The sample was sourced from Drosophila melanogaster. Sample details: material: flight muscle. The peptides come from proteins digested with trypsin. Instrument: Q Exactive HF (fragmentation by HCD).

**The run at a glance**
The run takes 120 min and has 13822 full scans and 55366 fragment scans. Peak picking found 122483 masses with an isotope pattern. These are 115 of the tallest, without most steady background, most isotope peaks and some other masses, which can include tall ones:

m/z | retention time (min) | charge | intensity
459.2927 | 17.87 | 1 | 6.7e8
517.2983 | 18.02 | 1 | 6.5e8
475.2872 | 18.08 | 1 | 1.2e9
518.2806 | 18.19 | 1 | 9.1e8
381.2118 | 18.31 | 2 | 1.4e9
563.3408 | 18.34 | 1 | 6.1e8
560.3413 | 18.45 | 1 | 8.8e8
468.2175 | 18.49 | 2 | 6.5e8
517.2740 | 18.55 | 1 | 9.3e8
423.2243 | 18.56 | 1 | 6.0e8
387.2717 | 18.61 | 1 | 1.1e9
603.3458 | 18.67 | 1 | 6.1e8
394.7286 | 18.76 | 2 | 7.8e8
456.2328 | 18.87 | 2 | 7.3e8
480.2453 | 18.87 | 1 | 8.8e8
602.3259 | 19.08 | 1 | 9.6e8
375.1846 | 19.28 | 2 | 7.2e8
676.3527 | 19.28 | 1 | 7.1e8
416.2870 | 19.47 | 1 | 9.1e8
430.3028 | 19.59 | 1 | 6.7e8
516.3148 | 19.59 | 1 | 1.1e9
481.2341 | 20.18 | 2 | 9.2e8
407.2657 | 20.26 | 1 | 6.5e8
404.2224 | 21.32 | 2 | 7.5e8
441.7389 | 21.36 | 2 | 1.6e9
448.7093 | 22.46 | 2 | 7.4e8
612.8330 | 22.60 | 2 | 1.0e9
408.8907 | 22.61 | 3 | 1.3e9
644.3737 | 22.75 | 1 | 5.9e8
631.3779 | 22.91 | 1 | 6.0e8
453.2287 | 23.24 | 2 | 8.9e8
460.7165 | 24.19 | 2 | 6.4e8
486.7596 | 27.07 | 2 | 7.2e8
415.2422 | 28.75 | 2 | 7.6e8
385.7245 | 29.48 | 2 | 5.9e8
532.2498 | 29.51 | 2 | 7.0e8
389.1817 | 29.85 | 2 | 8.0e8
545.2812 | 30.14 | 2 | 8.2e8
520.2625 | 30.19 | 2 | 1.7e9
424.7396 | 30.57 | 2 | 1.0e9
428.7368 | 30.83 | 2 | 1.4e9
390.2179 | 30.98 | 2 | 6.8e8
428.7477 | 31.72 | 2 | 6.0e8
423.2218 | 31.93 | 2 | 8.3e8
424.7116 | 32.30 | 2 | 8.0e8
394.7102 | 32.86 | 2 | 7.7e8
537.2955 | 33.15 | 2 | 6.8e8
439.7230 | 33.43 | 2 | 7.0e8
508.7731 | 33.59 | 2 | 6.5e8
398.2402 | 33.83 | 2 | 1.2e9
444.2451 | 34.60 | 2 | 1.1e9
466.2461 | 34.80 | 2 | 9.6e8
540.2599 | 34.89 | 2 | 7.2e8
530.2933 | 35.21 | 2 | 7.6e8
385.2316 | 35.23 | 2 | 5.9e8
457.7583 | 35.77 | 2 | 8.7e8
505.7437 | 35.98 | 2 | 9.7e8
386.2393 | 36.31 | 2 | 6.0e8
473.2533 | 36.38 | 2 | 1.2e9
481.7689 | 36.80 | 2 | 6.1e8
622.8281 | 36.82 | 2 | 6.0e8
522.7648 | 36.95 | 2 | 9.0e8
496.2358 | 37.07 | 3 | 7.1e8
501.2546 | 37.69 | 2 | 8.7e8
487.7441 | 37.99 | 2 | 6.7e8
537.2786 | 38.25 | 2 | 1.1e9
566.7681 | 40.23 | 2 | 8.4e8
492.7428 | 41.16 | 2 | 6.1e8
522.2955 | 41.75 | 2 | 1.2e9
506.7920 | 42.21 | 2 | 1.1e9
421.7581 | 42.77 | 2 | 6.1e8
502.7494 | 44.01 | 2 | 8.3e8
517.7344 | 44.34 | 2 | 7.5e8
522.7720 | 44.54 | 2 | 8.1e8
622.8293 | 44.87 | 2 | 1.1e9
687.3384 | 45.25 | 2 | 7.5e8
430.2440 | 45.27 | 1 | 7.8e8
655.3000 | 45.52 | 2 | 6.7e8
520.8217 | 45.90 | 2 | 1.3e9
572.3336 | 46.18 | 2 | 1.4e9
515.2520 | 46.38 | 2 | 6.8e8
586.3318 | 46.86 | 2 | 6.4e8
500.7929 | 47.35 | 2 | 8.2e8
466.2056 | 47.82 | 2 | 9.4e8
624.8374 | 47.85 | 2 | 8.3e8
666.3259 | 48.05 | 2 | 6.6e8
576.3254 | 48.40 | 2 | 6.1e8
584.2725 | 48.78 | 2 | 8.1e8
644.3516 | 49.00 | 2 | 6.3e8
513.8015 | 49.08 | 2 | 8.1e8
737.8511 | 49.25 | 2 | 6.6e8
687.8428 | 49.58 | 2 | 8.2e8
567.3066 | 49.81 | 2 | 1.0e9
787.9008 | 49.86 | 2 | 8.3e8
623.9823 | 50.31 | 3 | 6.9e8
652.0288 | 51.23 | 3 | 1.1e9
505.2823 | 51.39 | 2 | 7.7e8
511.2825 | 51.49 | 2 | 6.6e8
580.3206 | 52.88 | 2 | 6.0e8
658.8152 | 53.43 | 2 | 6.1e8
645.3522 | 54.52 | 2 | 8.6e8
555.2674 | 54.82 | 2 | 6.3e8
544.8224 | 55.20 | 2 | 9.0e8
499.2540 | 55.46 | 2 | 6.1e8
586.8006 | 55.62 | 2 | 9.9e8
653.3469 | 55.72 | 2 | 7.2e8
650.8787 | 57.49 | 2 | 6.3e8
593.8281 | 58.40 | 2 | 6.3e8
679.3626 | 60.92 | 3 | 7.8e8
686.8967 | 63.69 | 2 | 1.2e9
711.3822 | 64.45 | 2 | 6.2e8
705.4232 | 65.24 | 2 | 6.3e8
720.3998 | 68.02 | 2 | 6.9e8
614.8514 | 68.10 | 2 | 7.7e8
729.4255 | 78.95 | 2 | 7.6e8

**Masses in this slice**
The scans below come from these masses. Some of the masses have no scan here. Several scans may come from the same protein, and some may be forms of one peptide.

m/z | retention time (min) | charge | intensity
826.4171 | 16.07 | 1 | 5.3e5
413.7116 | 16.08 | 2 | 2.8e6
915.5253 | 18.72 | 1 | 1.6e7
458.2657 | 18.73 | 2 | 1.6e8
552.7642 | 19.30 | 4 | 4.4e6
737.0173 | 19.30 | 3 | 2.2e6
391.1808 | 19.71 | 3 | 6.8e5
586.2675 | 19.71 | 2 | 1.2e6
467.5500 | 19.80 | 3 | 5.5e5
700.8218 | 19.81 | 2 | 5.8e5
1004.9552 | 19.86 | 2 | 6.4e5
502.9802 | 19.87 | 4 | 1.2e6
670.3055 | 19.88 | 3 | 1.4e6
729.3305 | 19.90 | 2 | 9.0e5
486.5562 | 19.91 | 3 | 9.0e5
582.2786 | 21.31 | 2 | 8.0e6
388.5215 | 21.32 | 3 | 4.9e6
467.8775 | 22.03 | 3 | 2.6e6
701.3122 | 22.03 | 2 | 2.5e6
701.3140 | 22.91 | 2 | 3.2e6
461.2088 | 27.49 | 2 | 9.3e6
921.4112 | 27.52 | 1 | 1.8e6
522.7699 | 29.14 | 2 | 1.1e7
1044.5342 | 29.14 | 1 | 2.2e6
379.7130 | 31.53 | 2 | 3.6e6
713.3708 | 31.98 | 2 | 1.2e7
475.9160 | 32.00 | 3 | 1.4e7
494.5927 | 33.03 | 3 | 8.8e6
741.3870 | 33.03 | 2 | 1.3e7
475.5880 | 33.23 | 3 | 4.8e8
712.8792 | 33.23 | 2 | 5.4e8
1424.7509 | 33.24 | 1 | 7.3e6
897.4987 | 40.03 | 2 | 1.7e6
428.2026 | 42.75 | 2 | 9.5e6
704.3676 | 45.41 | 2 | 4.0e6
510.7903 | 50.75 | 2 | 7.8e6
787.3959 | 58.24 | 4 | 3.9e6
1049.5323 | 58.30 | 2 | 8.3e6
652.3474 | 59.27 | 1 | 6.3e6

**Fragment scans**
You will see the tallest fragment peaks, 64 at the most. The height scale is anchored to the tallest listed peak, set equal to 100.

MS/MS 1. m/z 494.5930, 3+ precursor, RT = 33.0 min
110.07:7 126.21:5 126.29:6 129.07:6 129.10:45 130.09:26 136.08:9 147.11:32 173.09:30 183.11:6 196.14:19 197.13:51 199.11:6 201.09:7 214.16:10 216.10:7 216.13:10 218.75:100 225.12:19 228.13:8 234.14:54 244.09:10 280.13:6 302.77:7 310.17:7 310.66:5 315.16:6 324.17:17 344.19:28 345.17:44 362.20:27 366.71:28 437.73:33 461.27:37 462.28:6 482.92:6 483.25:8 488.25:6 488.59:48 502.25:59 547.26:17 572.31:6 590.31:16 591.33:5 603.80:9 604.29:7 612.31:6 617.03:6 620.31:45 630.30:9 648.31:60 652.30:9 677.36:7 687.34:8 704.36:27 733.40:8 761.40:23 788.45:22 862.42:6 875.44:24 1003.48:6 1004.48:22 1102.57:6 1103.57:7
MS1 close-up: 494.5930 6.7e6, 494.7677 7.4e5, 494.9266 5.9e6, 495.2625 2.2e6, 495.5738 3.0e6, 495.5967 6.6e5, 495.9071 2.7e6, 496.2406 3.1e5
Labelled peaks:
147.11 y1
234.14 y2
362.20 y3
461.27 y4
590.31 y5
704.36 y6
677.36 y11^2+
129.10 y1-18
130.09 y1-17
216.13 y2-18
344.19 y3-18
345.17 y3-17
173.09 y3-17^2+
572.31 y5-18
612.31 y10-17^2+
225.12 b2-17
547.26 b4-17
648.31 b5-17
324.17 b5-18^2+
761.40 b6-17
875.44 b7-17
437.73 b7-18^2+
1004.48 b8-17
502.25 b8-18^2+
1102.57 b9-18
214.16 a2
488.59 precursor-18^3+
216.10 int. QS
228.13 int. LN
244.09 int. NE
110.07 imm(H)
1103.57 b9-18 13C
Match: QLQH[Carbamidomethyl]TLNEVQSK 75%
Protein: Myosin heavy chain, muscle (Mhc, P05661), if the peptide is right

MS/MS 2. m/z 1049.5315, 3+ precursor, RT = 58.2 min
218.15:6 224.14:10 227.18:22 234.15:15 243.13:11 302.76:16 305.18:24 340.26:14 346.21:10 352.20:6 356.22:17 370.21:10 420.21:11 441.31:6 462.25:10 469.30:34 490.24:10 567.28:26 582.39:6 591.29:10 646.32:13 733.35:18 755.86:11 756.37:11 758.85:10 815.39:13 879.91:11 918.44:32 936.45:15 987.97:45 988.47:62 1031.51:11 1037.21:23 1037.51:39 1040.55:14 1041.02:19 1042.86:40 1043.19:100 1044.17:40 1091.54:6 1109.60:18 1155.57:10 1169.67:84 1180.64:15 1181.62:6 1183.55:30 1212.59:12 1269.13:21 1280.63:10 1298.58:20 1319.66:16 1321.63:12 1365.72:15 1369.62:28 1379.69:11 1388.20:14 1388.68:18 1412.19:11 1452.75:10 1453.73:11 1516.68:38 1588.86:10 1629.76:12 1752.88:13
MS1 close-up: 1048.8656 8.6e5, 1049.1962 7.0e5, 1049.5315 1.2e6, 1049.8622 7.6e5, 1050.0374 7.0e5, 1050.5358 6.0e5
Labelled peaks:
234.15 y2
305.18 y3
420.21 y4
567.28 y5
1280.63 y11
755.86 y13^2+
1155.57 y20^2+
1212.59 y21^2+
1269.13 y22^2+
1319.66 y23^2+
1388.20 y24^2+
370.21 b3
1379.69 y24-17^2+
224.14 b2-18
352.20 b3-18
490.24 b4-17
591.29 b5-17
1412.19 b24-17^2+
1042.86 precursor-18^3+
1043.19 precursor-17^3+
756.37 y13^2+ 13C
Match: QLQHTLNEVQSKLDETNRTLNDFDASK at M+2 90%
Protein: Myosin heavy chain, muscle (Mhc, P05661)

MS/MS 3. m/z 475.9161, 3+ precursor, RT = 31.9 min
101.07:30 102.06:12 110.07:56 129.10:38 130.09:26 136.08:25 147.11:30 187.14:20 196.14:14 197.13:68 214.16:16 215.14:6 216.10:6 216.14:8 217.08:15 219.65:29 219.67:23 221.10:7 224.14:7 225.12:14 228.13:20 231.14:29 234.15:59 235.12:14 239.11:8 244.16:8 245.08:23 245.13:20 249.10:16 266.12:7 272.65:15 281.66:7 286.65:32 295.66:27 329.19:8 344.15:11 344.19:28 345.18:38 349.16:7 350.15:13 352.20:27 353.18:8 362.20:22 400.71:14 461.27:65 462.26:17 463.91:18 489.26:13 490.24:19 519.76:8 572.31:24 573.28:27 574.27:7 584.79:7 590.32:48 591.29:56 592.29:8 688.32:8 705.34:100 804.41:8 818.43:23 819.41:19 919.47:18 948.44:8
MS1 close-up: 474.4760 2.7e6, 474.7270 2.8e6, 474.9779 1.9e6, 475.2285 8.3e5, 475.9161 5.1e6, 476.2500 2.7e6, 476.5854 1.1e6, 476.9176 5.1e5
Labelled peaks:
147.11 y1
234.15 y2
362.20 y3
461.27 y4
231.14 y4^2+
590.32 y5
295.66 y5^2+
705.34 y6
818.43 y7
919.47 y8
129.10 y1-18
130.09 y1-17
216.14 y2-18
344.19 y3-18
345.18 y3-17
572.31 y5-18
573.28 y5-17
286.65 y5-18^2+
688.32 y6-17
400.71 y7-18^2+
519.76 y9-18^2+
224.14 b2-18
225.12 b2-17
352.20 b3-18
353.18 b3-17
489.26 b4-18
490.24 b4-17
245.13 b4-18^2+
591.29 b5-17
819.41 b7-17
948.44 b8-17
101.07 a1
214.16 a2
187.14 int. TL-28
197.13 int. TL-18
215.14 int. TL
216.10 int. QS
217.08 int. N[Deamidated]E-28
221.10 int. HT-18
228.13 int. VQ
239.11 int. HT
245.08 int. N[Deamidated]E
266.12 int. QH
102.06 imm(E)
110.07 imm(H)
Match: QLQHTLN[Deamidated]EVQSK 98%
Protein: Myosin heavy chain, muscle (Mhc, P05661)

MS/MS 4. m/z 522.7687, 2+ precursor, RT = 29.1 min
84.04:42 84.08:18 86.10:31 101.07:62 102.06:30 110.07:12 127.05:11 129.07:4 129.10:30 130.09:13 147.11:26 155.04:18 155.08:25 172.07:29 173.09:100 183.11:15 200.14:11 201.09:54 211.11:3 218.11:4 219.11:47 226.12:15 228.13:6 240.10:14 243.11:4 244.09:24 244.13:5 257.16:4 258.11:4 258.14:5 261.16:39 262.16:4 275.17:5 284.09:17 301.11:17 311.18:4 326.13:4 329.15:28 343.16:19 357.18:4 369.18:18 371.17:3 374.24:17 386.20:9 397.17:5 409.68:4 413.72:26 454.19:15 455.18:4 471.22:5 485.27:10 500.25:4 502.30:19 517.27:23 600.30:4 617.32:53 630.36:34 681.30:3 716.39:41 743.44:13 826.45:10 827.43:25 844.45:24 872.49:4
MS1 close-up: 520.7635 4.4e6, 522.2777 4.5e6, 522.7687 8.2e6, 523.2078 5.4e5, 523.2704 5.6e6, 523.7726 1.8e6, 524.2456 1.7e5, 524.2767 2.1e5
Labelled peaks:
147.11 y1
261.16 y2
374.24 y3
502.30 y4
617.32 y5
716.39 y6
844.45 y7
201.09 b2
329.15 b3
129.10 y1-18
130.09 y1-17
244.13 y2-17
485.27 y4-17
600.30 y5-17
826.45 y7-18
827.43 y7-17
413.72 y7-18^2+
173.09 a2
200.14 int. QV-28
228.13 int. QV
240.10 int. EQ-18
244.09 int. DQ
258.11 int. EQ
343.16 int. QVD
357.18 int. EQV
471.22 int. QVDQ
84.04 imm(E-18)
84.08 imm(K-17)
86.10 imm(L/I)
101.07 imm(Q)
102.06 imm(E)
Match: AEQVDQLNK 99%
Protein: Myosin heavy chain, muscle (Mhc, P05661)

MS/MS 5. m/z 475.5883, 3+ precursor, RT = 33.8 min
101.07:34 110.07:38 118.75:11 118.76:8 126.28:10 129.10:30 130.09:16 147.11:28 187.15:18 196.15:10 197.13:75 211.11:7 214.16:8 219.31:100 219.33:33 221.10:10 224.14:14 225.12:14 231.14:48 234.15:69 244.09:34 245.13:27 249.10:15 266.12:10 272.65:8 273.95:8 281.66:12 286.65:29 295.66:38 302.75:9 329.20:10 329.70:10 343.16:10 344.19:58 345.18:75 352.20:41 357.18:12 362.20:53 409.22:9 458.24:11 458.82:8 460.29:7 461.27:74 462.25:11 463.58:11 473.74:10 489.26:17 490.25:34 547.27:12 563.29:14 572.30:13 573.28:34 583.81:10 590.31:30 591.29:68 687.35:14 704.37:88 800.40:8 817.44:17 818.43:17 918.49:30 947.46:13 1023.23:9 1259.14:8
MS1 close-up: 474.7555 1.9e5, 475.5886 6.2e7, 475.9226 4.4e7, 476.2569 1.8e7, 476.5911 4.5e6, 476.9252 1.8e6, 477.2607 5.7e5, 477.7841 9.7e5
Relative to scan 3, this peptide measures about 0.98 Da lighter. The peaks in common include scan 3's y1, y2, y3, y4, y4^2+, y5 and y5^2+. Shifted by that mass: that scan's y6 to 704.37, y7 to 817.44, y8 to 918.49.
Labelled peaks:
147.11 y1
234.15 y2
362.20 y3
461.27 y4
231.14 y4^2+
590.31 y5
295.66 y5^2+
704.37 y6
817.44 y7
409.22 y7^2+
918.49 y8
129.10 y1-18
130.09 y1-17
344.19 y3-18
345.18 y3-17
572.30 y5-18
573.28 y5-17
224.14 b2-18
225.12 b2-17
352.20 b3-18
489.26 b4-18
490.25 b4-17
245.13 b4-18^2+
591.29 b5-17
818.43 b7-17
947.46 b8-17
473.74 b8-18^2+
101.07 a1
214.16 a2
244.09 int. NE
266.12 int. QH
110.07 imm(H)
Match: QLQHTLNEVQSK 99%
Protein: Myosin heavy chain, muscle (Mhc, P05661)

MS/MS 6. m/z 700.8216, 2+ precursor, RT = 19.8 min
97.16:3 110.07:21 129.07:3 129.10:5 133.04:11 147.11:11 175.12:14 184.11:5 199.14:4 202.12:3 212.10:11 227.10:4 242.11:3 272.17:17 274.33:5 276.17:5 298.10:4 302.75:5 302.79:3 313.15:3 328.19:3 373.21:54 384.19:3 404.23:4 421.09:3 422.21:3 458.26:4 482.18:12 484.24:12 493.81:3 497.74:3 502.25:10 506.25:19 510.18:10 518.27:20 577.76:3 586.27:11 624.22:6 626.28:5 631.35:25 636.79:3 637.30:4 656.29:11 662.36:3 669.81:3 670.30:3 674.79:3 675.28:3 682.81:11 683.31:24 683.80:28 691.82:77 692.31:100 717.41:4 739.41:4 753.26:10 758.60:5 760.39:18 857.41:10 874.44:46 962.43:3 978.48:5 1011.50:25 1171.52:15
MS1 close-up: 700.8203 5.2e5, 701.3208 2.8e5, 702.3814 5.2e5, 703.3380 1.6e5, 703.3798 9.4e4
Labelled peaks:
175.12 y1
276.17 y2
404.23 y3
518.27 y4
631.35 y5
760.39 y6
874.44 y7
1011.50 y8
506.25 y8^2+
1171.52 y9
586.27 y9^2+
636.79 y10^2+
857.41 y7-17
497.74 y8-17^2+
577.76 y9-17^2+
212.10 b2-18
510.18 b4-17
624.22 b5-17
753.26 b6-17
202.12 a2
691.82 precursor-18^2+
692.31 precursor-17^2+
298.10 int. C[Carbamidomethyl]H
110.07 imm(H)
133.04 imm(C(cam))
Match: QTC[Carbamidomethyl]HNELNQTR 99%
Protein: Myosin heavy chain, muscle (Mhc, P05661)

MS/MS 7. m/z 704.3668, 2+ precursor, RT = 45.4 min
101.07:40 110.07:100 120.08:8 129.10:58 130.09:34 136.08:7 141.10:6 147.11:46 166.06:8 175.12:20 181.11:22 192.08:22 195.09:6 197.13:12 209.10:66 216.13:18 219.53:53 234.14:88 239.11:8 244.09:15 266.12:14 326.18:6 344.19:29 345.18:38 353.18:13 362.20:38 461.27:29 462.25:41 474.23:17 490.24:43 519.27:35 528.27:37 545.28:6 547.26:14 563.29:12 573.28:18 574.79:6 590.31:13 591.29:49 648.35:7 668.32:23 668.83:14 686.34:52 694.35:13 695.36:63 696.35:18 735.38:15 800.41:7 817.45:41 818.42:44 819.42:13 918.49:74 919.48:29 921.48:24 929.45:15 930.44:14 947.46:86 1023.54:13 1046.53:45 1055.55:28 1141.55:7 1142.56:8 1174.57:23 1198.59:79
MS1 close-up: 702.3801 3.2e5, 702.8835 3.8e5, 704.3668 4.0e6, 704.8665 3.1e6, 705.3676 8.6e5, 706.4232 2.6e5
Relative to scan 5, the neutral mass is about 17.02 Da lighter. Recurring here: that scan's y1, y2, y3, y4, y5, y7 and y8.
Labelled peaks:
147.11 y1
234.14 y2
362.20 y3
461.27 y4
590.31 y5
817.45 y7
918.49 y8
1055.55 y9
528.27 y9^2+
353.18 b3
490.24 b4
591.29 b5
947.46 b8
474.23 b8^2+
1046.53 b9
1174.57 b10
129.10 y1-18
130.09 y1-17
216.13 y2-18
344.19 y3-18
345.18 y3-17
519.27 y9-18^2+
573.28 b5-18
800.41 b7-18
929.45 b8-18
930.44 b8-17
197.13 a2
462.25 a4
563.29 a5
695.36 precursor-18^2+
239.11 int. HT
244.09 int. NE
266.12 int. QH
101.07 imm(Q)
110.07 imm(H)
Match: [Gln->pyro-Glu]-QLQHTLNEVQSK 99%
Protein: Myosin heavy chain, muscle (Mhc, P05661)

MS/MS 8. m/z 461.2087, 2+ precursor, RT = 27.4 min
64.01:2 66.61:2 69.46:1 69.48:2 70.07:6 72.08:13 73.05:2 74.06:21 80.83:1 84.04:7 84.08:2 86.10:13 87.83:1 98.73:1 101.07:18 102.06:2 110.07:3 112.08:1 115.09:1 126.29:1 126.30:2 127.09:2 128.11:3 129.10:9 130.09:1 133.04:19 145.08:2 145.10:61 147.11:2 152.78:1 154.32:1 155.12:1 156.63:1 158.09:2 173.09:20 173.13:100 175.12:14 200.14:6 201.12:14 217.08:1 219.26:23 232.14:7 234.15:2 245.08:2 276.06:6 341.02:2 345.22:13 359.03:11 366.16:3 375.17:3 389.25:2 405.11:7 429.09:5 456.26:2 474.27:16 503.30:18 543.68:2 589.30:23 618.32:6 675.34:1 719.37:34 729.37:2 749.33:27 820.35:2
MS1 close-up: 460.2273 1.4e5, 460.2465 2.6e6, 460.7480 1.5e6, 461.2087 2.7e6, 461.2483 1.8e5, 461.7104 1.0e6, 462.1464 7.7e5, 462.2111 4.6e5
Labelled peaks:
175.12 y1
232.14 y2
345.22 y3
474.27 y4
589.30 y5
749.33 y6
375.17 y6^2+
820.35 y7
173.09 b2
158.09 y1-17
456.26 y4-18
366.16 y6-18^2+
74.06 a1
145.10 a2
405.11 int. C[Carbamidomethyl]DQ[Deamidated]
86.10 imm(L/I)
133.04 imm(C(cam))
Match: TAC[Carbamidomethyl]DQ[Deamidated]LGR 99%
Protein: Myosin heavy chain, muscle (Mhc, P05661)

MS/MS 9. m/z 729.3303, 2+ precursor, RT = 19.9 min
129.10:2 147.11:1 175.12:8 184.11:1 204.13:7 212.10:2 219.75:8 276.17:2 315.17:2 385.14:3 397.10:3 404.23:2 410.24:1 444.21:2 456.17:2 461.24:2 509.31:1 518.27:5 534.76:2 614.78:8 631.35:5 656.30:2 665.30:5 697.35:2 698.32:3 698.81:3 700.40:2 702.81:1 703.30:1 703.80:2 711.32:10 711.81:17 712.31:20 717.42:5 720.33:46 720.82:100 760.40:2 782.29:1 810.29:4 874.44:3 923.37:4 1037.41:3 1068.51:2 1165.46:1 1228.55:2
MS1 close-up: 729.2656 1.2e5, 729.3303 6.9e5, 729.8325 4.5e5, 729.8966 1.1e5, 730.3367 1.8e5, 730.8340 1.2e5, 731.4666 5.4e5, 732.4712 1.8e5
Compared with scan 6, this peptide measures about 57.02 Da heavier. The peaks in common include that scan's y1, y2, y3, y4, y5, y6 and y7. Shifted by that mass, divided by the ion's charge: that scan's y8 to 1068.51, y8^2+ to 534.76, y9 to 1228.55, y9^2+ to 614.78, y10^2+ to 665.30.
Labelled peaks:
175.12 y1
276.17 y2
404.23 y3
518.27 y4
631.35 y5
760.40 y6
874.44 y7
1068.51 y8
534.76 y8^2+
1228.55 y9
614.78 y9^2+
665.30 y10^2+
656.30 y10-18^2+
212.10 b2-18
810.29 b6-17
923.37 b7-17
1037.41 b8-17
1165.46 b9-17
720.33 precursor-18^2+
720.82 precursor-17^2+
Match: QTC[Carbamidomethyl]H[Carbamidomethyl]NELNQTR 90%
Protein: Myosin heavy chain, muscle (Mhc, P05661)

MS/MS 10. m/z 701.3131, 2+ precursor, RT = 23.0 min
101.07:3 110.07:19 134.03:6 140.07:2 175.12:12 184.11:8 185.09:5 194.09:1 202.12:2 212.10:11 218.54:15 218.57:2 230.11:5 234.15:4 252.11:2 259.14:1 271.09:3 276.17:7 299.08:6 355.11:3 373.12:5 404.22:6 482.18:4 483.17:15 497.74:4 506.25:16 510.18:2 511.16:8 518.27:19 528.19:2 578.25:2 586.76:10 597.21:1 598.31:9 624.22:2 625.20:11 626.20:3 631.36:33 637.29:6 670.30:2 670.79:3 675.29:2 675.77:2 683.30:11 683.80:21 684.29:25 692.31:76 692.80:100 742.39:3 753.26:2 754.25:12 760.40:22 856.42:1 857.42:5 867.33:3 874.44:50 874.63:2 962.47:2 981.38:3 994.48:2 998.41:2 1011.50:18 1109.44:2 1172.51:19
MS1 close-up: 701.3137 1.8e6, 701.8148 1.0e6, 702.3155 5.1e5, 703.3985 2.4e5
Labelled peaks: none made
Match: no confident match

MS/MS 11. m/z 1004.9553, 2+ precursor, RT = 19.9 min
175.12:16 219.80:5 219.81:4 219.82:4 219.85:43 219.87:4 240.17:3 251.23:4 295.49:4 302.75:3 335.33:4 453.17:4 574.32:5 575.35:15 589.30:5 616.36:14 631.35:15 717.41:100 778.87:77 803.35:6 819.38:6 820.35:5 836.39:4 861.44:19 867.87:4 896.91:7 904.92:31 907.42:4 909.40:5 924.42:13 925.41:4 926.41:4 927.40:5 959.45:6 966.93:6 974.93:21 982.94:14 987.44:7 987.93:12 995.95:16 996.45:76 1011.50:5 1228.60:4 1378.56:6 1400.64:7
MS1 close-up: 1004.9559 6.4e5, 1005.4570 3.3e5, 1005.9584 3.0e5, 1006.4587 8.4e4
Relative to scan 6, the neutral mass is about 608.27 Da heavier. Recurring here: scan 6's y1, y5 and y8.
Labelled peaks:
175.12 y1
631.35 y5
1011.50 y8
1400.64 y11
778.87 y12^2+
836.39 y13^2+
904.92 y14^2+
453.17 b4
1378.56 b11
803.35 b13^2+
995.95 precursor-18^2+
996.45 precursor-17^2+
Match: AEHDRQTC[Carbamidomethyl]HNELNQTR 99%
Protein: Myosin heavy chain, muscle (Mhc, P05661)

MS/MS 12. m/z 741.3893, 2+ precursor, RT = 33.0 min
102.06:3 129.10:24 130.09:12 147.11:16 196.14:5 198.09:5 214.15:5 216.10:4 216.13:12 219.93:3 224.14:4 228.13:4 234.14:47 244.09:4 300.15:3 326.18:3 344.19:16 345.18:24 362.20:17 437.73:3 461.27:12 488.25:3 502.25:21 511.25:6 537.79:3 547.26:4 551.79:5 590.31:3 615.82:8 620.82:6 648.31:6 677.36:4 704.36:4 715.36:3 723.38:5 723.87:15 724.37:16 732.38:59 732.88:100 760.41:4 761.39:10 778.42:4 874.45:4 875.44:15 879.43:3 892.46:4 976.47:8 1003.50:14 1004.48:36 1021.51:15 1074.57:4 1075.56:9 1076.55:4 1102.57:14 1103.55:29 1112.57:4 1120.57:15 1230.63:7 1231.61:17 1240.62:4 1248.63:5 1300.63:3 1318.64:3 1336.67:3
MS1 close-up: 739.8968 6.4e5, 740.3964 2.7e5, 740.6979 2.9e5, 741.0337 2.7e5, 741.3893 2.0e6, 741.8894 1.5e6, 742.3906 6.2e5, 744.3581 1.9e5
Relative to scan 5, the neutral mass is about 57.02 Da heavier. Recurring here: that scan's y1, y2, y3, y4, y5 and y6.
Labelled peaks:
147.11 y1
234.14 y2
362.20 y3
461.27 y4
590.31 y5
704.36 y6
1112.57 y9
1240.62 y10
620.82 y10^2+
677.36 y11^2+
778.42 b6
892.46 b7
1021.51 b8
511.25 b8^2+
1120.57 b9
1248.63 b10
129.10 y1-18
130.09 y1-17
216.13 y2-18
344.19 y3-18
345.18 y3-17
224.14 b2-18
547.26 b4-17
648.31 b5-17
760.41 b6-18
761.39 b6-17
874.45 b7-18
875.44 b7-17
437.73 b7-18^2+
1003.50 b8-18
1004.48 b8-17
502.25 b8-18^2+
1102.57 b9-18
1103.55 b9-17
551.79 b9-18^2+
1230.63 b10-18
1231.61 b10-17
615.82 b10-18^2+
1318.64 b11-17
214.15 a2
732.38 precursor-18^2+
732.88 precursor-17^2+
198.09 int. QS-18
216.10 int. QS
228.13 int. LN
244.09 int. NE
102.06 imm(E)
Match: QLQH[Carbamidomethyl]TLNEVQSK 75%
Protein: Myosin heavy chain, muscle (Mhc, P05661), if the peptide is right

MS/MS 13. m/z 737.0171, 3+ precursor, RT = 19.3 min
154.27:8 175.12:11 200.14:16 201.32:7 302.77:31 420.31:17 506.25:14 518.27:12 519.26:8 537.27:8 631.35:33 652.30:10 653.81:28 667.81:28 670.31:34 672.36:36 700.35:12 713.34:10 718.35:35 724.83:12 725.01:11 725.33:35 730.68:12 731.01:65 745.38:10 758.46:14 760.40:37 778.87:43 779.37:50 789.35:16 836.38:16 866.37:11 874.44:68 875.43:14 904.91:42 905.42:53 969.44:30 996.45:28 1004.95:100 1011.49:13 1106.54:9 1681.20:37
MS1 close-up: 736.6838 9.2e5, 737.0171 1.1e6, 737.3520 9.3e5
Labelled peaks:
175.12 y1
518.27 y4
631.35 y5
760.40 y6
874.44 y7
1011.49 y8
506.25 y8^2+
778.87 y12^2+
836.38 y13^2+
904.91 y14^2+
969.44 y15^2+
1004.95 y16^2+
670.31 y16^3+
200.14 b2
537.27 b5
652.30 b6
519.26 b9^2+
667.81 b11^2+
724.83 b12^2+
789.35 b13^2+
996.45 y16-17^2+
730.68 precursor-18^3+
731.01 precursor-17^3+
725.33 b12^2+ 13C
779.37 y12^2+ 13C
905.42 y14^2+ 13C
Match: AKAEHDRQTC[Carbamidomethyl]HNELNQTR at M+1 99%
Protein: Myosin heavy chain, muscle (Mhc, P05661)

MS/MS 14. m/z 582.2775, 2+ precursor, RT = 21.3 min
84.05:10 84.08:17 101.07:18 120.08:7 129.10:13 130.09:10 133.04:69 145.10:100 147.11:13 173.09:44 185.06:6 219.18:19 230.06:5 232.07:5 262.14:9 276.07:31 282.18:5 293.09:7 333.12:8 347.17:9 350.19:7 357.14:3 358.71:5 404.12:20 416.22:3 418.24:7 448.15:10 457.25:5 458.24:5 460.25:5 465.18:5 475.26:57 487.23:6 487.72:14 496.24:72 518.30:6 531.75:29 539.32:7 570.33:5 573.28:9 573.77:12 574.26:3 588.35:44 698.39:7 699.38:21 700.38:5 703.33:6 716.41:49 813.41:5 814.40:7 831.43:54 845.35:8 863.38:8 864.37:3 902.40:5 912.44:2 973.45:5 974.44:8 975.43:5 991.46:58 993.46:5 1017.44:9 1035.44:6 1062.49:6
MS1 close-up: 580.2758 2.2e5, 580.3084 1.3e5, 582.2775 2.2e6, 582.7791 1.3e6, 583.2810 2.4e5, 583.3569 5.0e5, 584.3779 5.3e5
Compared with scan 8, this peptide measures about 242.14 Da heavier. Recurring here: that scan's b2. Shifted by that mass, divided by the ion's charge: scan 8's y4 to 716.41 (y6 here), y5 to 831.43 (y7 here), y6 to 991.46 (y8 here), y6^2+ to 496.24 (y8^2+ here).
Labelled peaks:
147.11 y1
262.14 y2
418.24 y3
475.26 y4
588.35 y5
716.41 y6
358.71 y6^2+
831.43 y7
416.22 y7^2+
991.46 y8
496.24 y8^2+
531.75 y9^2+
173.09 b2
333.12 b3
448.15 b4
1017.44 b9
129.10 y1-18
130.09 y1-17
457.25 y4-18
458.24 y4-17
698.39 y6-18
699.38 y6-17
350.19 y6-17^2+
814.40 y7-17
973.45 y8-18
974.44 y8-17
487.23 y8-18^2+
487.72 y8-17^2+
145.10 a2
573.77 precursor-17^2+
232.07 int. AC[Carbamidomethyl]
276.07 int. C[Carbamidomethyl]D
404.12 int. C[Carbamidomethyl]DQ
84.05 imm(Q-17)
84.08 imm(K-17)
101.07 imm(Q)
133.04 imm(C(cam))
Match: TAC[Carbamidomethyl]DQLGRDK 99%
Protein: Myosin heavy chain, muscle (Mhc, P05661)

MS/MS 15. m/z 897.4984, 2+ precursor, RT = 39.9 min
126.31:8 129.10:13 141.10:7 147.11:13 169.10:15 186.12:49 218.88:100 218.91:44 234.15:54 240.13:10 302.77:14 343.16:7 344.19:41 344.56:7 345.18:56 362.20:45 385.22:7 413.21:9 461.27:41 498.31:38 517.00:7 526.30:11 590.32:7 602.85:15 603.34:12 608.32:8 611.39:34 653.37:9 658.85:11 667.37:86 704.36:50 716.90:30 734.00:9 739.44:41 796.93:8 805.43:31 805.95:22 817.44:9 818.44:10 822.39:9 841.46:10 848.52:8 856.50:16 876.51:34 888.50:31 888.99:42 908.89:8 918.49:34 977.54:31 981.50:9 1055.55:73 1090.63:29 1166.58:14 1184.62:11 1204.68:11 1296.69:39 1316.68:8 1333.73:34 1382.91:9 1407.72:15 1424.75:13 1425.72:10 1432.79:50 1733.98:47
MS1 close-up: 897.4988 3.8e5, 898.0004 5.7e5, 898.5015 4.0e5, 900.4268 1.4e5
Against scan 5, this peptide measures about 369.24 Da heavier. The peaks in common include scan 5's y1, y2, y3, y4, y5, y6, y7 and y8.
Labelled peaks:
147.11 y1
234.15 y2
362.20 y3
461.27 y4
590.32 y5
704.36 y6
817.44 y7
918.49 y8
1055.55 y9
1296.69 y11
1424.75 y12
805.43 y13^2+
498.31 b4
611.39 b5
739.44 b6
876.51 b7
977.54 b8
1090.63 b9
1204.68 b10
602.85 b10^2+
1333.73 b11
667.37 b11^2+
1432.79 b12
716.90 b12^2+
129.10 y1-18
344.19 y3-18
345.18 y3-17
1166.58 y10-17
1407.72 y12-17
796.93 y13-17^2+
1316.68 b11-17
658.85 b11-17^2+
848.52 a7
888.50 precursor-18^2+
888.99 precursor-17^2+
343.16 int. NEV
385.22 int. AK[Carbamidomethyl]Q
Match: IAK[Carbamidomethyl]QLQHTLNEVQSK 75%
Protein: Myosin heavy chain, muscle (Mhc, P05661), if the peptide is right

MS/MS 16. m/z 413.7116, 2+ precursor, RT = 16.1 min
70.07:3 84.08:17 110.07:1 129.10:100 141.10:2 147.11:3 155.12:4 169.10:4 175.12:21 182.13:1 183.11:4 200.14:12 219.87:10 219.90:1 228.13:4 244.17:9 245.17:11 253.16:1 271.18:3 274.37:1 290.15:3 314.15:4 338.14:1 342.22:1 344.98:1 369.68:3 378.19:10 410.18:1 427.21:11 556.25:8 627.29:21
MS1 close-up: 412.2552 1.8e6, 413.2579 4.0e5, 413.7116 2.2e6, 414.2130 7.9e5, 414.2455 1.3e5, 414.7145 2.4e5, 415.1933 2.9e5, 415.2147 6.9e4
Labelled peaks:
175.12 y1
290.15 y2
427.21 y3
556.25 y4
627.29 y5
314.15 y5^2+
378.19 y6^2+
200.14 b2
271.18 b3
369.68 y6-17^2+
182.13 b2-18
183.11 b2-17
253.16 b3-18
338.14 int. AEH
84.08 imm(K-17)
110.07 imm(H)
Match: AKAEHDR 99%
Protein: Myosin heavy chain, muscle (Mhc, P05661)

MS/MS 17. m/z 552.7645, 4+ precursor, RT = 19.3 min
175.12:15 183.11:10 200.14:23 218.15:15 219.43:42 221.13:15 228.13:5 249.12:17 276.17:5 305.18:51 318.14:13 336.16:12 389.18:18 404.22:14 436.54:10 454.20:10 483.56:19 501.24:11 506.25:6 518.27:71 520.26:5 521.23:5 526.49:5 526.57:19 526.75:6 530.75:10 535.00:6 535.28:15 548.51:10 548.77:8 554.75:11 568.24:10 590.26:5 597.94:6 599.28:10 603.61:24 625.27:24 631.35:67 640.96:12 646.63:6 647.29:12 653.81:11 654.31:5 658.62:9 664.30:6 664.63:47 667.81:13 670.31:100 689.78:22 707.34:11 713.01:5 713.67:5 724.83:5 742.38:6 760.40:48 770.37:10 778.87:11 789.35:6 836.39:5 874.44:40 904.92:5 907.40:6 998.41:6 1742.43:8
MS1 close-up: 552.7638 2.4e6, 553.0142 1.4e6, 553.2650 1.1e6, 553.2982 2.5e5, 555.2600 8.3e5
Relative to scan 11, the neutral mass is about 199.13 Da heavier. The peaks in common include that scan's y1, y5, y12^2+, y13^2+ and y14^2+.
Labelled peaks:
175.12 y1
276.17 y2
404.22 y3
518.27 y4
631.35 y5
760.40 y6
874.44 y7
506.25 y8^2+
778.87 y12^2+
836.39 y13^2+
904.92 y14^2+
603.61 y14^3+
646.63 y15^3+
670.31 y16^3+
713.01 y17^3+
535.00 y17^4+
200.14 b2
599.28 b10^2+
667.81 b11^2+
724.83 b12^2+
483.56 b12^3+
789.35 b13^2+
526.57 b13^3+
501.24 y4-17
742.38 y6-18
183.11 b2-17
318.14 b6-17^2+
548.51 precursor-17^4+
228.13 int. LN
548.77 precursor-17^4+ 13C
Match: AKAEHDRQTC[Carbamidomethyl]HNELNQTR 99%
Protein: Myosin heavy chain, muscle (Mhc, P05661)

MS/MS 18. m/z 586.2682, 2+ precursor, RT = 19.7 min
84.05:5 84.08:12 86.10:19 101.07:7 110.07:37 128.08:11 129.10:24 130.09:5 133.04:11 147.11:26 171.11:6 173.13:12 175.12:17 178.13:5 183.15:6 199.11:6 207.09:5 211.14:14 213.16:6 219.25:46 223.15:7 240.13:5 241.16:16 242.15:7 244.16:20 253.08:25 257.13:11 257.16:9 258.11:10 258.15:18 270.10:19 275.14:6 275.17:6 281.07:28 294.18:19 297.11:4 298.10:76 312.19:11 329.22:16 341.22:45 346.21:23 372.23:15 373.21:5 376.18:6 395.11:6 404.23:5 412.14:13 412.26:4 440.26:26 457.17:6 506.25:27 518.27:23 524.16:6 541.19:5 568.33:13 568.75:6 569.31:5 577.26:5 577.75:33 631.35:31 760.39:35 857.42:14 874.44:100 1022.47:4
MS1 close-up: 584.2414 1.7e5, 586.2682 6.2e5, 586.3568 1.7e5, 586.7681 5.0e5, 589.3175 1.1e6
Compared with scan 6, the neutral mass is about 229.11 Da lighter. The peaks in common include that scan's y1, y3, y4, y5, y6, y7 and y8^2+.
Labelled peaks:
175.12 y1
404.23 y3
518.27 y4
631.35 y5
760.39 y6
874.44 y7
506.25 y8^2+
298.10 b2
412.14 b3
541.19 b4
857.42 y7-17
395.11 b3-17
524.16 b4-17
133.04 a1
270.10 a2
577.26 precursor-18^2+
577.75 precursor-17^2+
84.05 imm(E-18)
86.10 imm(L/I)
101.07 imm(Q)
110.07 imm(H)
Match: C[Carbamidomethyl]HNELNQTR 99%
Protein: Myosin heavy chain, muscle (Mhc, P05661)

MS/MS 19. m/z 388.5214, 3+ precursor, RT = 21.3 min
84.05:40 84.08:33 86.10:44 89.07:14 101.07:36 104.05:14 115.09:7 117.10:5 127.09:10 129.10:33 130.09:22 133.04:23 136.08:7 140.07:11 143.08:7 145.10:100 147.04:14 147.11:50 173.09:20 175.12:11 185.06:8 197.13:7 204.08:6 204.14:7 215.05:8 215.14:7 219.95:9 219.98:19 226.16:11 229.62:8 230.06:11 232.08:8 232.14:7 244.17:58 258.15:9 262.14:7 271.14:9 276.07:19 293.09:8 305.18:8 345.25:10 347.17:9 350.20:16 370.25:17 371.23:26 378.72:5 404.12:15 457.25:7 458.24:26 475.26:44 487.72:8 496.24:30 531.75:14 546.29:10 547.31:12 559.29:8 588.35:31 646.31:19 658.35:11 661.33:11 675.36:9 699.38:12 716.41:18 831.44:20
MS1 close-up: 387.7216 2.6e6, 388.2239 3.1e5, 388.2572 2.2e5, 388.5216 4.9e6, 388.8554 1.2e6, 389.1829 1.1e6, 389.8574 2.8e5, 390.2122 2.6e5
Same neutral mass as scan 14, in a different charge state and at about the same time. Shared peaks include that scan's y1, y2, y4, y5, y6, y7, y8^2+ and y9^2+.
Labelled peaks:
147.11 y1
262.14 y2
475.26 y4
588.35 y5
716.41 y6
831.44 y7
496.24 y8^2+
531.75 y9^2+
173.09 b2
129.10 y1-18
130.09 y1-17
457.25 y4-18
458.24 y4-17
229.62 y4-17^2+
699.38 y6-17
350.20 y6-17^2+
487.72 y8-17^2+
145.10 a2
204.08 int. AC[Carbamidomethyl]-28
232.08 int. AC[Carbamidomethyl]
276.07 int. C[Carbamidomethyl]D
404.12 int. C[Carbamidomethyl]DQ
84.05 imm(Q-17)
84.08 imm(K-17)
86.10 imm(L/I)
101.07 imm(Q)
133.04 imm(C(cam))
Match: TAC[Carbamidomethyl]DQLGRDK 99%
Protein: Myosin heavy chain, muscle (Mhc, P05661)

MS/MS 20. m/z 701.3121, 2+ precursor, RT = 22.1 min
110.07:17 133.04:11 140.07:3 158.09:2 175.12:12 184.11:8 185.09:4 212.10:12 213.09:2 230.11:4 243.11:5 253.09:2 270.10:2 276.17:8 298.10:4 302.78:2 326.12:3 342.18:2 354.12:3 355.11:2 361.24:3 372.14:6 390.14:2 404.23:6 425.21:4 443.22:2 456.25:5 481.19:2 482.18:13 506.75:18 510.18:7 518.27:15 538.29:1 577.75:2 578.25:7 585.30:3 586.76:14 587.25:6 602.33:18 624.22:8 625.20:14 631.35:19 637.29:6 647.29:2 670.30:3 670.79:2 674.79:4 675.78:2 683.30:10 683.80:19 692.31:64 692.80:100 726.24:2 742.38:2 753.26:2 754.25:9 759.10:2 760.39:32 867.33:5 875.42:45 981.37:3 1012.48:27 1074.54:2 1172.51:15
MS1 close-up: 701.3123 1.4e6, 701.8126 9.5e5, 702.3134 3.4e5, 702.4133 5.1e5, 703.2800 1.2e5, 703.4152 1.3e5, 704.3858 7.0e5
Compared with scan 6, the neutral mass is about 0.98 Da heavier. Recurring here: that scan's y1, y2, y3, y4, y5 and y6. Moved by the same mass, divided by the ion's charge: scan 6's y7 to 875.42, y8 to 1012.48, y8^2+ to 506.75, y9 to 1172.51, y9^2+ to 586.76.
Labelled peaks:
175.12 y1
276.17 y2
404.23 y3
518.27 y4
631.35 y5
760.39 y6
875.42 y7
1012.48 y8
506.75 y8^2+
1172.51 y9
586.76 y9^2+
637.29 y10^2+
230.11 b2
390.14 b3
158.09 y1-17
577.75 y9-18^2+
578.25 y9-17^2+
212.10 b2-18
213.09 b2-17
372.14 b3-18
510.18 b4-17
624.22 b5-18
625.20 b5-17
753.26 b6-18
754.25 b6-17
867.33 b7-17
981.37 b8-17
692.31 precursor-18^2+
692.80 precursor-17^2+
243.11 int. NQ
253.09 int. HN[Deamidated]
270.10 int. C[Carbamidomethyl]H-28
298.10 int. C[Carbamidomethyl]H
110.07 imm(H)
133.04 imm(C(cam))
Match: QTC[Carbamidomethyl]HN[Deamidated]ELNQTR 99%
Protein: Myosin heavy chain, muscle (Mhc, P05661)

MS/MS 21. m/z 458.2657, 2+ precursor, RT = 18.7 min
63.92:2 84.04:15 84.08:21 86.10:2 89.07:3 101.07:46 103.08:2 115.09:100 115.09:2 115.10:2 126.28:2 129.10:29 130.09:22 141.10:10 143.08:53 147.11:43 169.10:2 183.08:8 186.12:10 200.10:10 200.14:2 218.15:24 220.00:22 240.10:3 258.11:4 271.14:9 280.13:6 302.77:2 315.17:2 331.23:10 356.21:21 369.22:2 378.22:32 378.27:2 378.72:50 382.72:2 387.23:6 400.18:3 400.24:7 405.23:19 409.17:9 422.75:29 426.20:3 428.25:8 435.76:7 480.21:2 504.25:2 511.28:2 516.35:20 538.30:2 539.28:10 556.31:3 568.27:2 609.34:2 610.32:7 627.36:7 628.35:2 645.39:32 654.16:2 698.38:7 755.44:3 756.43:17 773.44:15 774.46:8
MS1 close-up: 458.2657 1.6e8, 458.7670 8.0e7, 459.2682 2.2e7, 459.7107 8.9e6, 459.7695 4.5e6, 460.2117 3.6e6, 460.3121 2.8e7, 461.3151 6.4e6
Labelled peaks:
147.11 y1
218.15 y2
331.23 y3
516.35 y4
645.39 y5
773.44 y6
387.23 y6^2+
422.75 y7^2+
143.08 b2
271.14 b3
400.18 b4
698.38 b6
129.10 y1-18
130.09 y1-17
200.14 y2-18
755.44 y6-18
756.43 y6-17
378.22 y6-18^2+
378.72 y6-17^2+
568.27 b5-17
115.09 a2
200.10 int. AQ
240.10 int. QE-18
258.11 int. QE
315.17 int. EK[Carbamidomethyl]
428.25 int. EK[Carbamidomethyl]I
556.31 int. QEK[Carbamidomethyl]I
84.04 imm(E-18)
84.08 imm(K-17)
86.10 imm(L/I)
101.07 imm(Q)
Match: AAQEK[Carbamidomethyl]IAK 90%
Protein: Myosin heavy chain, muscle (Mhc, P05661)

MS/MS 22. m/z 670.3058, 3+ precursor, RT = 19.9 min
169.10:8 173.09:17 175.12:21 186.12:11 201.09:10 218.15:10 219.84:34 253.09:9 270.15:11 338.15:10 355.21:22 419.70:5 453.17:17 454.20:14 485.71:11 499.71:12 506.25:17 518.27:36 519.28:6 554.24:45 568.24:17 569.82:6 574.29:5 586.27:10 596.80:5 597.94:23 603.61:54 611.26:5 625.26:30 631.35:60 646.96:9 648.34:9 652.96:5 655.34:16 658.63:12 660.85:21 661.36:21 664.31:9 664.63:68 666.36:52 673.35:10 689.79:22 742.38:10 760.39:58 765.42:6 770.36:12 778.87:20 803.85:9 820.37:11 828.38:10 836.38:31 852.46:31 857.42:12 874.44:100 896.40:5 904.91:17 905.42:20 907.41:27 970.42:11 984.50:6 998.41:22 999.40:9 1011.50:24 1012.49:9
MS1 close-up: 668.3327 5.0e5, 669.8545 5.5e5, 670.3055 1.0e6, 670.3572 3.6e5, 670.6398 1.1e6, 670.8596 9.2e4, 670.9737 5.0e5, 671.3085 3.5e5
The same neutral mass as scan 11, at another charge and at about the same time. The peaks in common include scan 11's b4, y1, y5, y8, y12^2+, y13^2+ and y14^2+.
Labelled peaks:
175.12 y1
518.27 y4
631.35 y5
760.39 y6
874.44 y7
1011.50 y8
506.25 y8^2+
586.27 y9^2+
778.87 y12^2+
836.38 y13^2+
904.91 y14^2+
603.61 y14^3+
201.09 b2
338.15 b3
453.17 b4
419.70 b7^2+
998.41 b8
499.71 b8^2+
568.24 b9^2+
625.26 b10^2+
689.79 b11^2+
742.38 y6-18
857.42 y7-17
770.36 y12-17^2+
896.40 y14-17^2+
820.37 b7-18
173.09 a2
664.31 precursor-18^3+
664.63 precursor-17^3+
253.09 int. HD
905.42 y14^2+ 13C
Match: AEHDRQTC[Carbamidomethyl]HNELNQTR 99%
Protein: Myosin heavy chain, muscle (Mhc, P05661)

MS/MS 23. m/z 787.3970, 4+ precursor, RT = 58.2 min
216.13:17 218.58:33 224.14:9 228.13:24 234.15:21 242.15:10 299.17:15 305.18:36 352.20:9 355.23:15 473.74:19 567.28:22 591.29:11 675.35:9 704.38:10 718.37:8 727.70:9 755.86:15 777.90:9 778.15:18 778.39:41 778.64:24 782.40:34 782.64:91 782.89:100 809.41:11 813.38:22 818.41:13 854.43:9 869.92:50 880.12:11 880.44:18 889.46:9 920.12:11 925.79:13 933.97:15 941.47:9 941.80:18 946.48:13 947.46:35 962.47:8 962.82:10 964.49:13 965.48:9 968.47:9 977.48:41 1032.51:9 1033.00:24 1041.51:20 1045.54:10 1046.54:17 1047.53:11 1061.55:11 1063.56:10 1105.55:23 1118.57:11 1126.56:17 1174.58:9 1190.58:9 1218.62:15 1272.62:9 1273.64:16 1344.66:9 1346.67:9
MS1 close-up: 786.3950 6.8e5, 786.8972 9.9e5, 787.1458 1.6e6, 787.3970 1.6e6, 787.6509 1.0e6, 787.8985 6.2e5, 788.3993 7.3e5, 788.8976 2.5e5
Labelled peaks:
234.15 y2
305.18 y3
567.28 y5
755.86 y13^2+
813.38 y14^2+
869.92 y15^2+
933.97 y16^2+
977.48 y17^2+
1041.51 y18^2+
727.70 y19^3+
925.79 y24^3+
968.47 y25^3+
242.15 b2
964.49 b8
1063.56 b9
1118.57 b19^2+
947.46 b24^3+
216.13 y2-18
1032.51 y18-18^2+
1033.00 y18-17^2+
224.14 b2-18
352.20 b3-18
591.29 b5-17
704.38 b6-17
818.41 b7-17
946.48 b8-18
473.74 b8-18^2+
1045.54 b9-18
1046.54 b9-17
1174.58 b10-17
809.41 b14-17^2+
782.40 precursor-18^4+
782.64 precursor-17^4+
228.13 int. LN
782.89 precursor-17^4+ 13C
Match: QLQHTLNEVQSKLDETNRTLNDFDASK at M+2 99%
Protein: Myosin heavy chain, muscle (Mhc, P05661)

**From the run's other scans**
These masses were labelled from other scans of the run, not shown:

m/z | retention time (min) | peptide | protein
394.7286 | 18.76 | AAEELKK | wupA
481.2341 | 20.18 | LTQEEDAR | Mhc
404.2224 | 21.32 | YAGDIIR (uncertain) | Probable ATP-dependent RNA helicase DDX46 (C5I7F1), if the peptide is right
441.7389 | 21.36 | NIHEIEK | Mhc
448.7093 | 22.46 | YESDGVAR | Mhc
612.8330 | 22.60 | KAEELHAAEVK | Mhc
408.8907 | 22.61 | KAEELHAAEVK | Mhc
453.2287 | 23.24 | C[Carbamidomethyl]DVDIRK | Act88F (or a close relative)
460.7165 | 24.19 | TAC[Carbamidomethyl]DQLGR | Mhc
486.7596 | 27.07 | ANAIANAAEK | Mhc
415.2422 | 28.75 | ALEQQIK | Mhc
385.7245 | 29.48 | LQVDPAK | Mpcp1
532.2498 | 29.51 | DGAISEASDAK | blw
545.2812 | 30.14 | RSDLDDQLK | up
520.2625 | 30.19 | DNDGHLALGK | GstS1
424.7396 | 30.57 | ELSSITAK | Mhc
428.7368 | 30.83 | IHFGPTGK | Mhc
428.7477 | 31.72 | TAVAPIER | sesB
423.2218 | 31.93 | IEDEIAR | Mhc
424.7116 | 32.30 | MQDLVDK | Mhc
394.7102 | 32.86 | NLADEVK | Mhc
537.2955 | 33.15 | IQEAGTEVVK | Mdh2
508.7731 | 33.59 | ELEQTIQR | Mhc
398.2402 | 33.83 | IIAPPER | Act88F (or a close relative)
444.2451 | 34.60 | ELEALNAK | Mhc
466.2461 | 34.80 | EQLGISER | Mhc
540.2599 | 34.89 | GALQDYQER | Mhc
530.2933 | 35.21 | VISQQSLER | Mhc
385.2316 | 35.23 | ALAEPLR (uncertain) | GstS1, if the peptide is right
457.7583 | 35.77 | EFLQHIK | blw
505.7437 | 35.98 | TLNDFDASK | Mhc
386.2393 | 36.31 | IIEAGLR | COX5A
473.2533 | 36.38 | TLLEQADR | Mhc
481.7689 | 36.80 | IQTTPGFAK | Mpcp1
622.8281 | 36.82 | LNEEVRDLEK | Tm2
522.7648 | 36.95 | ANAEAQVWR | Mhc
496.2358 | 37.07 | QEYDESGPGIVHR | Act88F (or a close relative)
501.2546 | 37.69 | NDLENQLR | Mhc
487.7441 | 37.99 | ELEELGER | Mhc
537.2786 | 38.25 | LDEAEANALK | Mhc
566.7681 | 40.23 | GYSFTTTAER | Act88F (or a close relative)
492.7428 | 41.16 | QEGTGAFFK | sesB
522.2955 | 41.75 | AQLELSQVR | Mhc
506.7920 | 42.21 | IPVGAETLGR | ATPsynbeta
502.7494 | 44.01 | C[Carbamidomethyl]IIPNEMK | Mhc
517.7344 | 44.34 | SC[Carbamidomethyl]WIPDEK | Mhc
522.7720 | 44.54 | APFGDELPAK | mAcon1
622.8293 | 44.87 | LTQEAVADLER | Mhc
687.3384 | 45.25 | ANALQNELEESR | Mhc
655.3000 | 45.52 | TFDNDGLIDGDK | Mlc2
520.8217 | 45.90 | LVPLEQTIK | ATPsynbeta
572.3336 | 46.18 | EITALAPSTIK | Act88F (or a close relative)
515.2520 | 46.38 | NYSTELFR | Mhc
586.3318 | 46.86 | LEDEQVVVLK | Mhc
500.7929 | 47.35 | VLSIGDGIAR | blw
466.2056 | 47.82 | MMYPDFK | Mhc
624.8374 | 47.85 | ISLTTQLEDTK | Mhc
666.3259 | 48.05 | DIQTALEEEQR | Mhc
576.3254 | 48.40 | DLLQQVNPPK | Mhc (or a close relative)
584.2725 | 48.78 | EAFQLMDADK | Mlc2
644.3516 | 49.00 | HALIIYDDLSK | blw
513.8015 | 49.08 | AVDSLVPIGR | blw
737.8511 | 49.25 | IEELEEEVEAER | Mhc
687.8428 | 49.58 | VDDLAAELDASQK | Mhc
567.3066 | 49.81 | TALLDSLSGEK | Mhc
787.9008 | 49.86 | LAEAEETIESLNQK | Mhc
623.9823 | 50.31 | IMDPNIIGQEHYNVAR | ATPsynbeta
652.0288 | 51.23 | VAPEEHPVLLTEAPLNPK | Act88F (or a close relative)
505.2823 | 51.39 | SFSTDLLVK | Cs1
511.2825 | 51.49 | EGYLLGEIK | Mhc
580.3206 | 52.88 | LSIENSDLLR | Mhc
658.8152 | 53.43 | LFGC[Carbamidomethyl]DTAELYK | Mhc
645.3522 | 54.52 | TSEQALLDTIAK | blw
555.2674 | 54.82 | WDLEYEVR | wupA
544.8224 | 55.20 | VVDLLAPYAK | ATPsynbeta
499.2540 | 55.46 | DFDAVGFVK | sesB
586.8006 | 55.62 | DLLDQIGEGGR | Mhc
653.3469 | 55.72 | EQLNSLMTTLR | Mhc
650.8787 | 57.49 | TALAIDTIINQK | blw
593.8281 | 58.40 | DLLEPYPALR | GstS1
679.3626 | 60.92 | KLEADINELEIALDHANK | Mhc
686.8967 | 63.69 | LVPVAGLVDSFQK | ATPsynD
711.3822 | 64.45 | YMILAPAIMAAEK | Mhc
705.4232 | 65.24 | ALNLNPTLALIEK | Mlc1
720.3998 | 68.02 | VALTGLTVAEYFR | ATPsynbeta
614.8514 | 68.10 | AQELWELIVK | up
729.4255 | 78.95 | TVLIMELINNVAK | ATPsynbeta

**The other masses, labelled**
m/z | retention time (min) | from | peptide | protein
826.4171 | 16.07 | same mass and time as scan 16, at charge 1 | AKAEHDR | Mhc
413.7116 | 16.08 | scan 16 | AKAEHDR | Mhc
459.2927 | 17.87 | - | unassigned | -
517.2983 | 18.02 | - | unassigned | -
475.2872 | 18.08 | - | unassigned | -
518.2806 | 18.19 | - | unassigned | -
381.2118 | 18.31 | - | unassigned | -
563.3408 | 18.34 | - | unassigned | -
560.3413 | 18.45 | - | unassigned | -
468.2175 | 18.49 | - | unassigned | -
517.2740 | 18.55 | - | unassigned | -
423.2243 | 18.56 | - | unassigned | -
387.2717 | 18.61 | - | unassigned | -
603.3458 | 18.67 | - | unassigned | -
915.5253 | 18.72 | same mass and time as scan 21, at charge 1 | AAQEK[Carbamidomethyl]IAK | Mhc
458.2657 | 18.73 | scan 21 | AAQEK[Carbamidomethyl]IAK | Mhc
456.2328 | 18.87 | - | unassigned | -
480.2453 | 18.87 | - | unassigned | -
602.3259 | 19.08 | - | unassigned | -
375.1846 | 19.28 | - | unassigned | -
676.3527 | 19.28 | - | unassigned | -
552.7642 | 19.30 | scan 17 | AKAEHDRQTC[Carbamidomethyl]HNELNQTR | Mhc
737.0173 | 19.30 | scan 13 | AKAEHDRQTC[Carbamidomethyl]HNELNQTR at M+1 | Mhc
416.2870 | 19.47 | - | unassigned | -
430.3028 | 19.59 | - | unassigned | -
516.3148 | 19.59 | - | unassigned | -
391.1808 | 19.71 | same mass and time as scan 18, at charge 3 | C[Carbamidomethyl]HNELNQTR | Mhc
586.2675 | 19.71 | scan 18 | C[Carbamidomethyl]HNELNQTR | Mhc
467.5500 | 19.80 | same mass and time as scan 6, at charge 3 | QTC[Carbamidomethyl]HNELNQTR | Mhc
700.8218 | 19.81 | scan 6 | QTC[Carbamidomethyl]HNELNQTR | Mhc
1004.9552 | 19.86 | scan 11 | AEHDRQTC[Carbamidomethyl]HNELNQTR | Mhc
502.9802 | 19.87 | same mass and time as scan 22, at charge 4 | AEHDRQTC[Carbamidomethyl]HNELNQTR | Mhc
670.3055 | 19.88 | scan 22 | AEHDRQTC[Carbamidomethyl]HNELNQTR | Mhc
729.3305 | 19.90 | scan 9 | QTC[Carbamidomethyl]H[Carbamidomethyl]NELNQTR | Mhc
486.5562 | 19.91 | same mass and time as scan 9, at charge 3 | QTC[Carbamidomethyl]H[Carbamidomethyl]NELNQTR | Mhc
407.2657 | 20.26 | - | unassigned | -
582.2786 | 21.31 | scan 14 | TAC[Carbamidomethyl]DQLGRDK | Mhc
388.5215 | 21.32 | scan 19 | TAC[Carbamidomethyl]DQLGRDK | Mhc
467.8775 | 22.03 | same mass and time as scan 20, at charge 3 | QTC[Carbamidomethyl]HN[Deamidated]ELNQTR | Mhc
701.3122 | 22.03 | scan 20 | QTC[Carbamidomethyl]HN[Deamidated]ELNQTR | Mhc
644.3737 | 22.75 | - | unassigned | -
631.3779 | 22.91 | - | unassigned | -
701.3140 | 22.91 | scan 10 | unassigned | -
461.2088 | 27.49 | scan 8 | TAC[Carbamidomethyl]DQ[Deamidated]LGR | Mhc
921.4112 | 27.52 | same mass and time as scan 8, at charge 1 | TAC[Carbamidomethyl]DQ[Deamidated]LGR | Mhc
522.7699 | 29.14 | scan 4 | AEQVDQLNK | Mhc
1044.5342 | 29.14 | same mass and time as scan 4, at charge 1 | AEQVDQLNK | Mhc
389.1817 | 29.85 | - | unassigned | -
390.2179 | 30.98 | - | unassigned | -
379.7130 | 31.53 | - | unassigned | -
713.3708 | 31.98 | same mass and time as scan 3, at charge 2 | QLQHTLN[Deamidated]EVQSK | Mhc
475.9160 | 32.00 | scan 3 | QLQHTLN[Deamidated]EVQSK | Mhc
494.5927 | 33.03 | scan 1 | QLQH[Carbamidomethyl]TLNEVQSK (uncertain) | Mhc, if the peptide is right
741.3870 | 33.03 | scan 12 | QLQH[Carbamidomethyl]TLNEVQSK (uncertain) | Mhc, if the peptide is right
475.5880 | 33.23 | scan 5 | QLQHTLNEVQSK | Mhc
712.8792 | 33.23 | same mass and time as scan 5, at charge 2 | QLQHTLNEVQSK | Mhc
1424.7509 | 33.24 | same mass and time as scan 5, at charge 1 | QLQHTLNEVQSK | Mhc
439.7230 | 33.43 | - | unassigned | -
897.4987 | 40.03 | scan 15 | IAK[Carbamidomethyl]QLQHTLNEVQSK (uncertain) | Mhc, if the peptide is right
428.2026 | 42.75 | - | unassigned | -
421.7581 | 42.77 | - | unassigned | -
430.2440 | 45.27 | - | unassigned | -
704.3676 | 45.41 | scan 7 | [Gln->pyro-Glu]-QLQHTLNEVQSK | Mhc
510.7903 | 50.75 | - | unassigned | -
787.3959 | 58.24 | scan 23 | QLQHTLNEVQSKLDETNRTLNDFDASK at M+2 | Mhc
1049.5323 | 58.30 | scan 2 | QLQHTLNEVQSKLDETNRTLNDFDASK at M+2 | Mhc
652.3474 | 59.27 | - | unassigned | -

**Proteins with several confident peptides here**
- Scans 2, 3, 4, 5, 6, 7, 8, 9, 11, 13, 14, 16, 17, 18, 19, 20, 21, 22 and 23: 11 peptides of Myosin heavy chain, muscle (Mhc, P05661). These scans cover residues 1203-1211 and 1214-1276 of its 1962 residues. Scans 1, 12 and 15 may belong here too.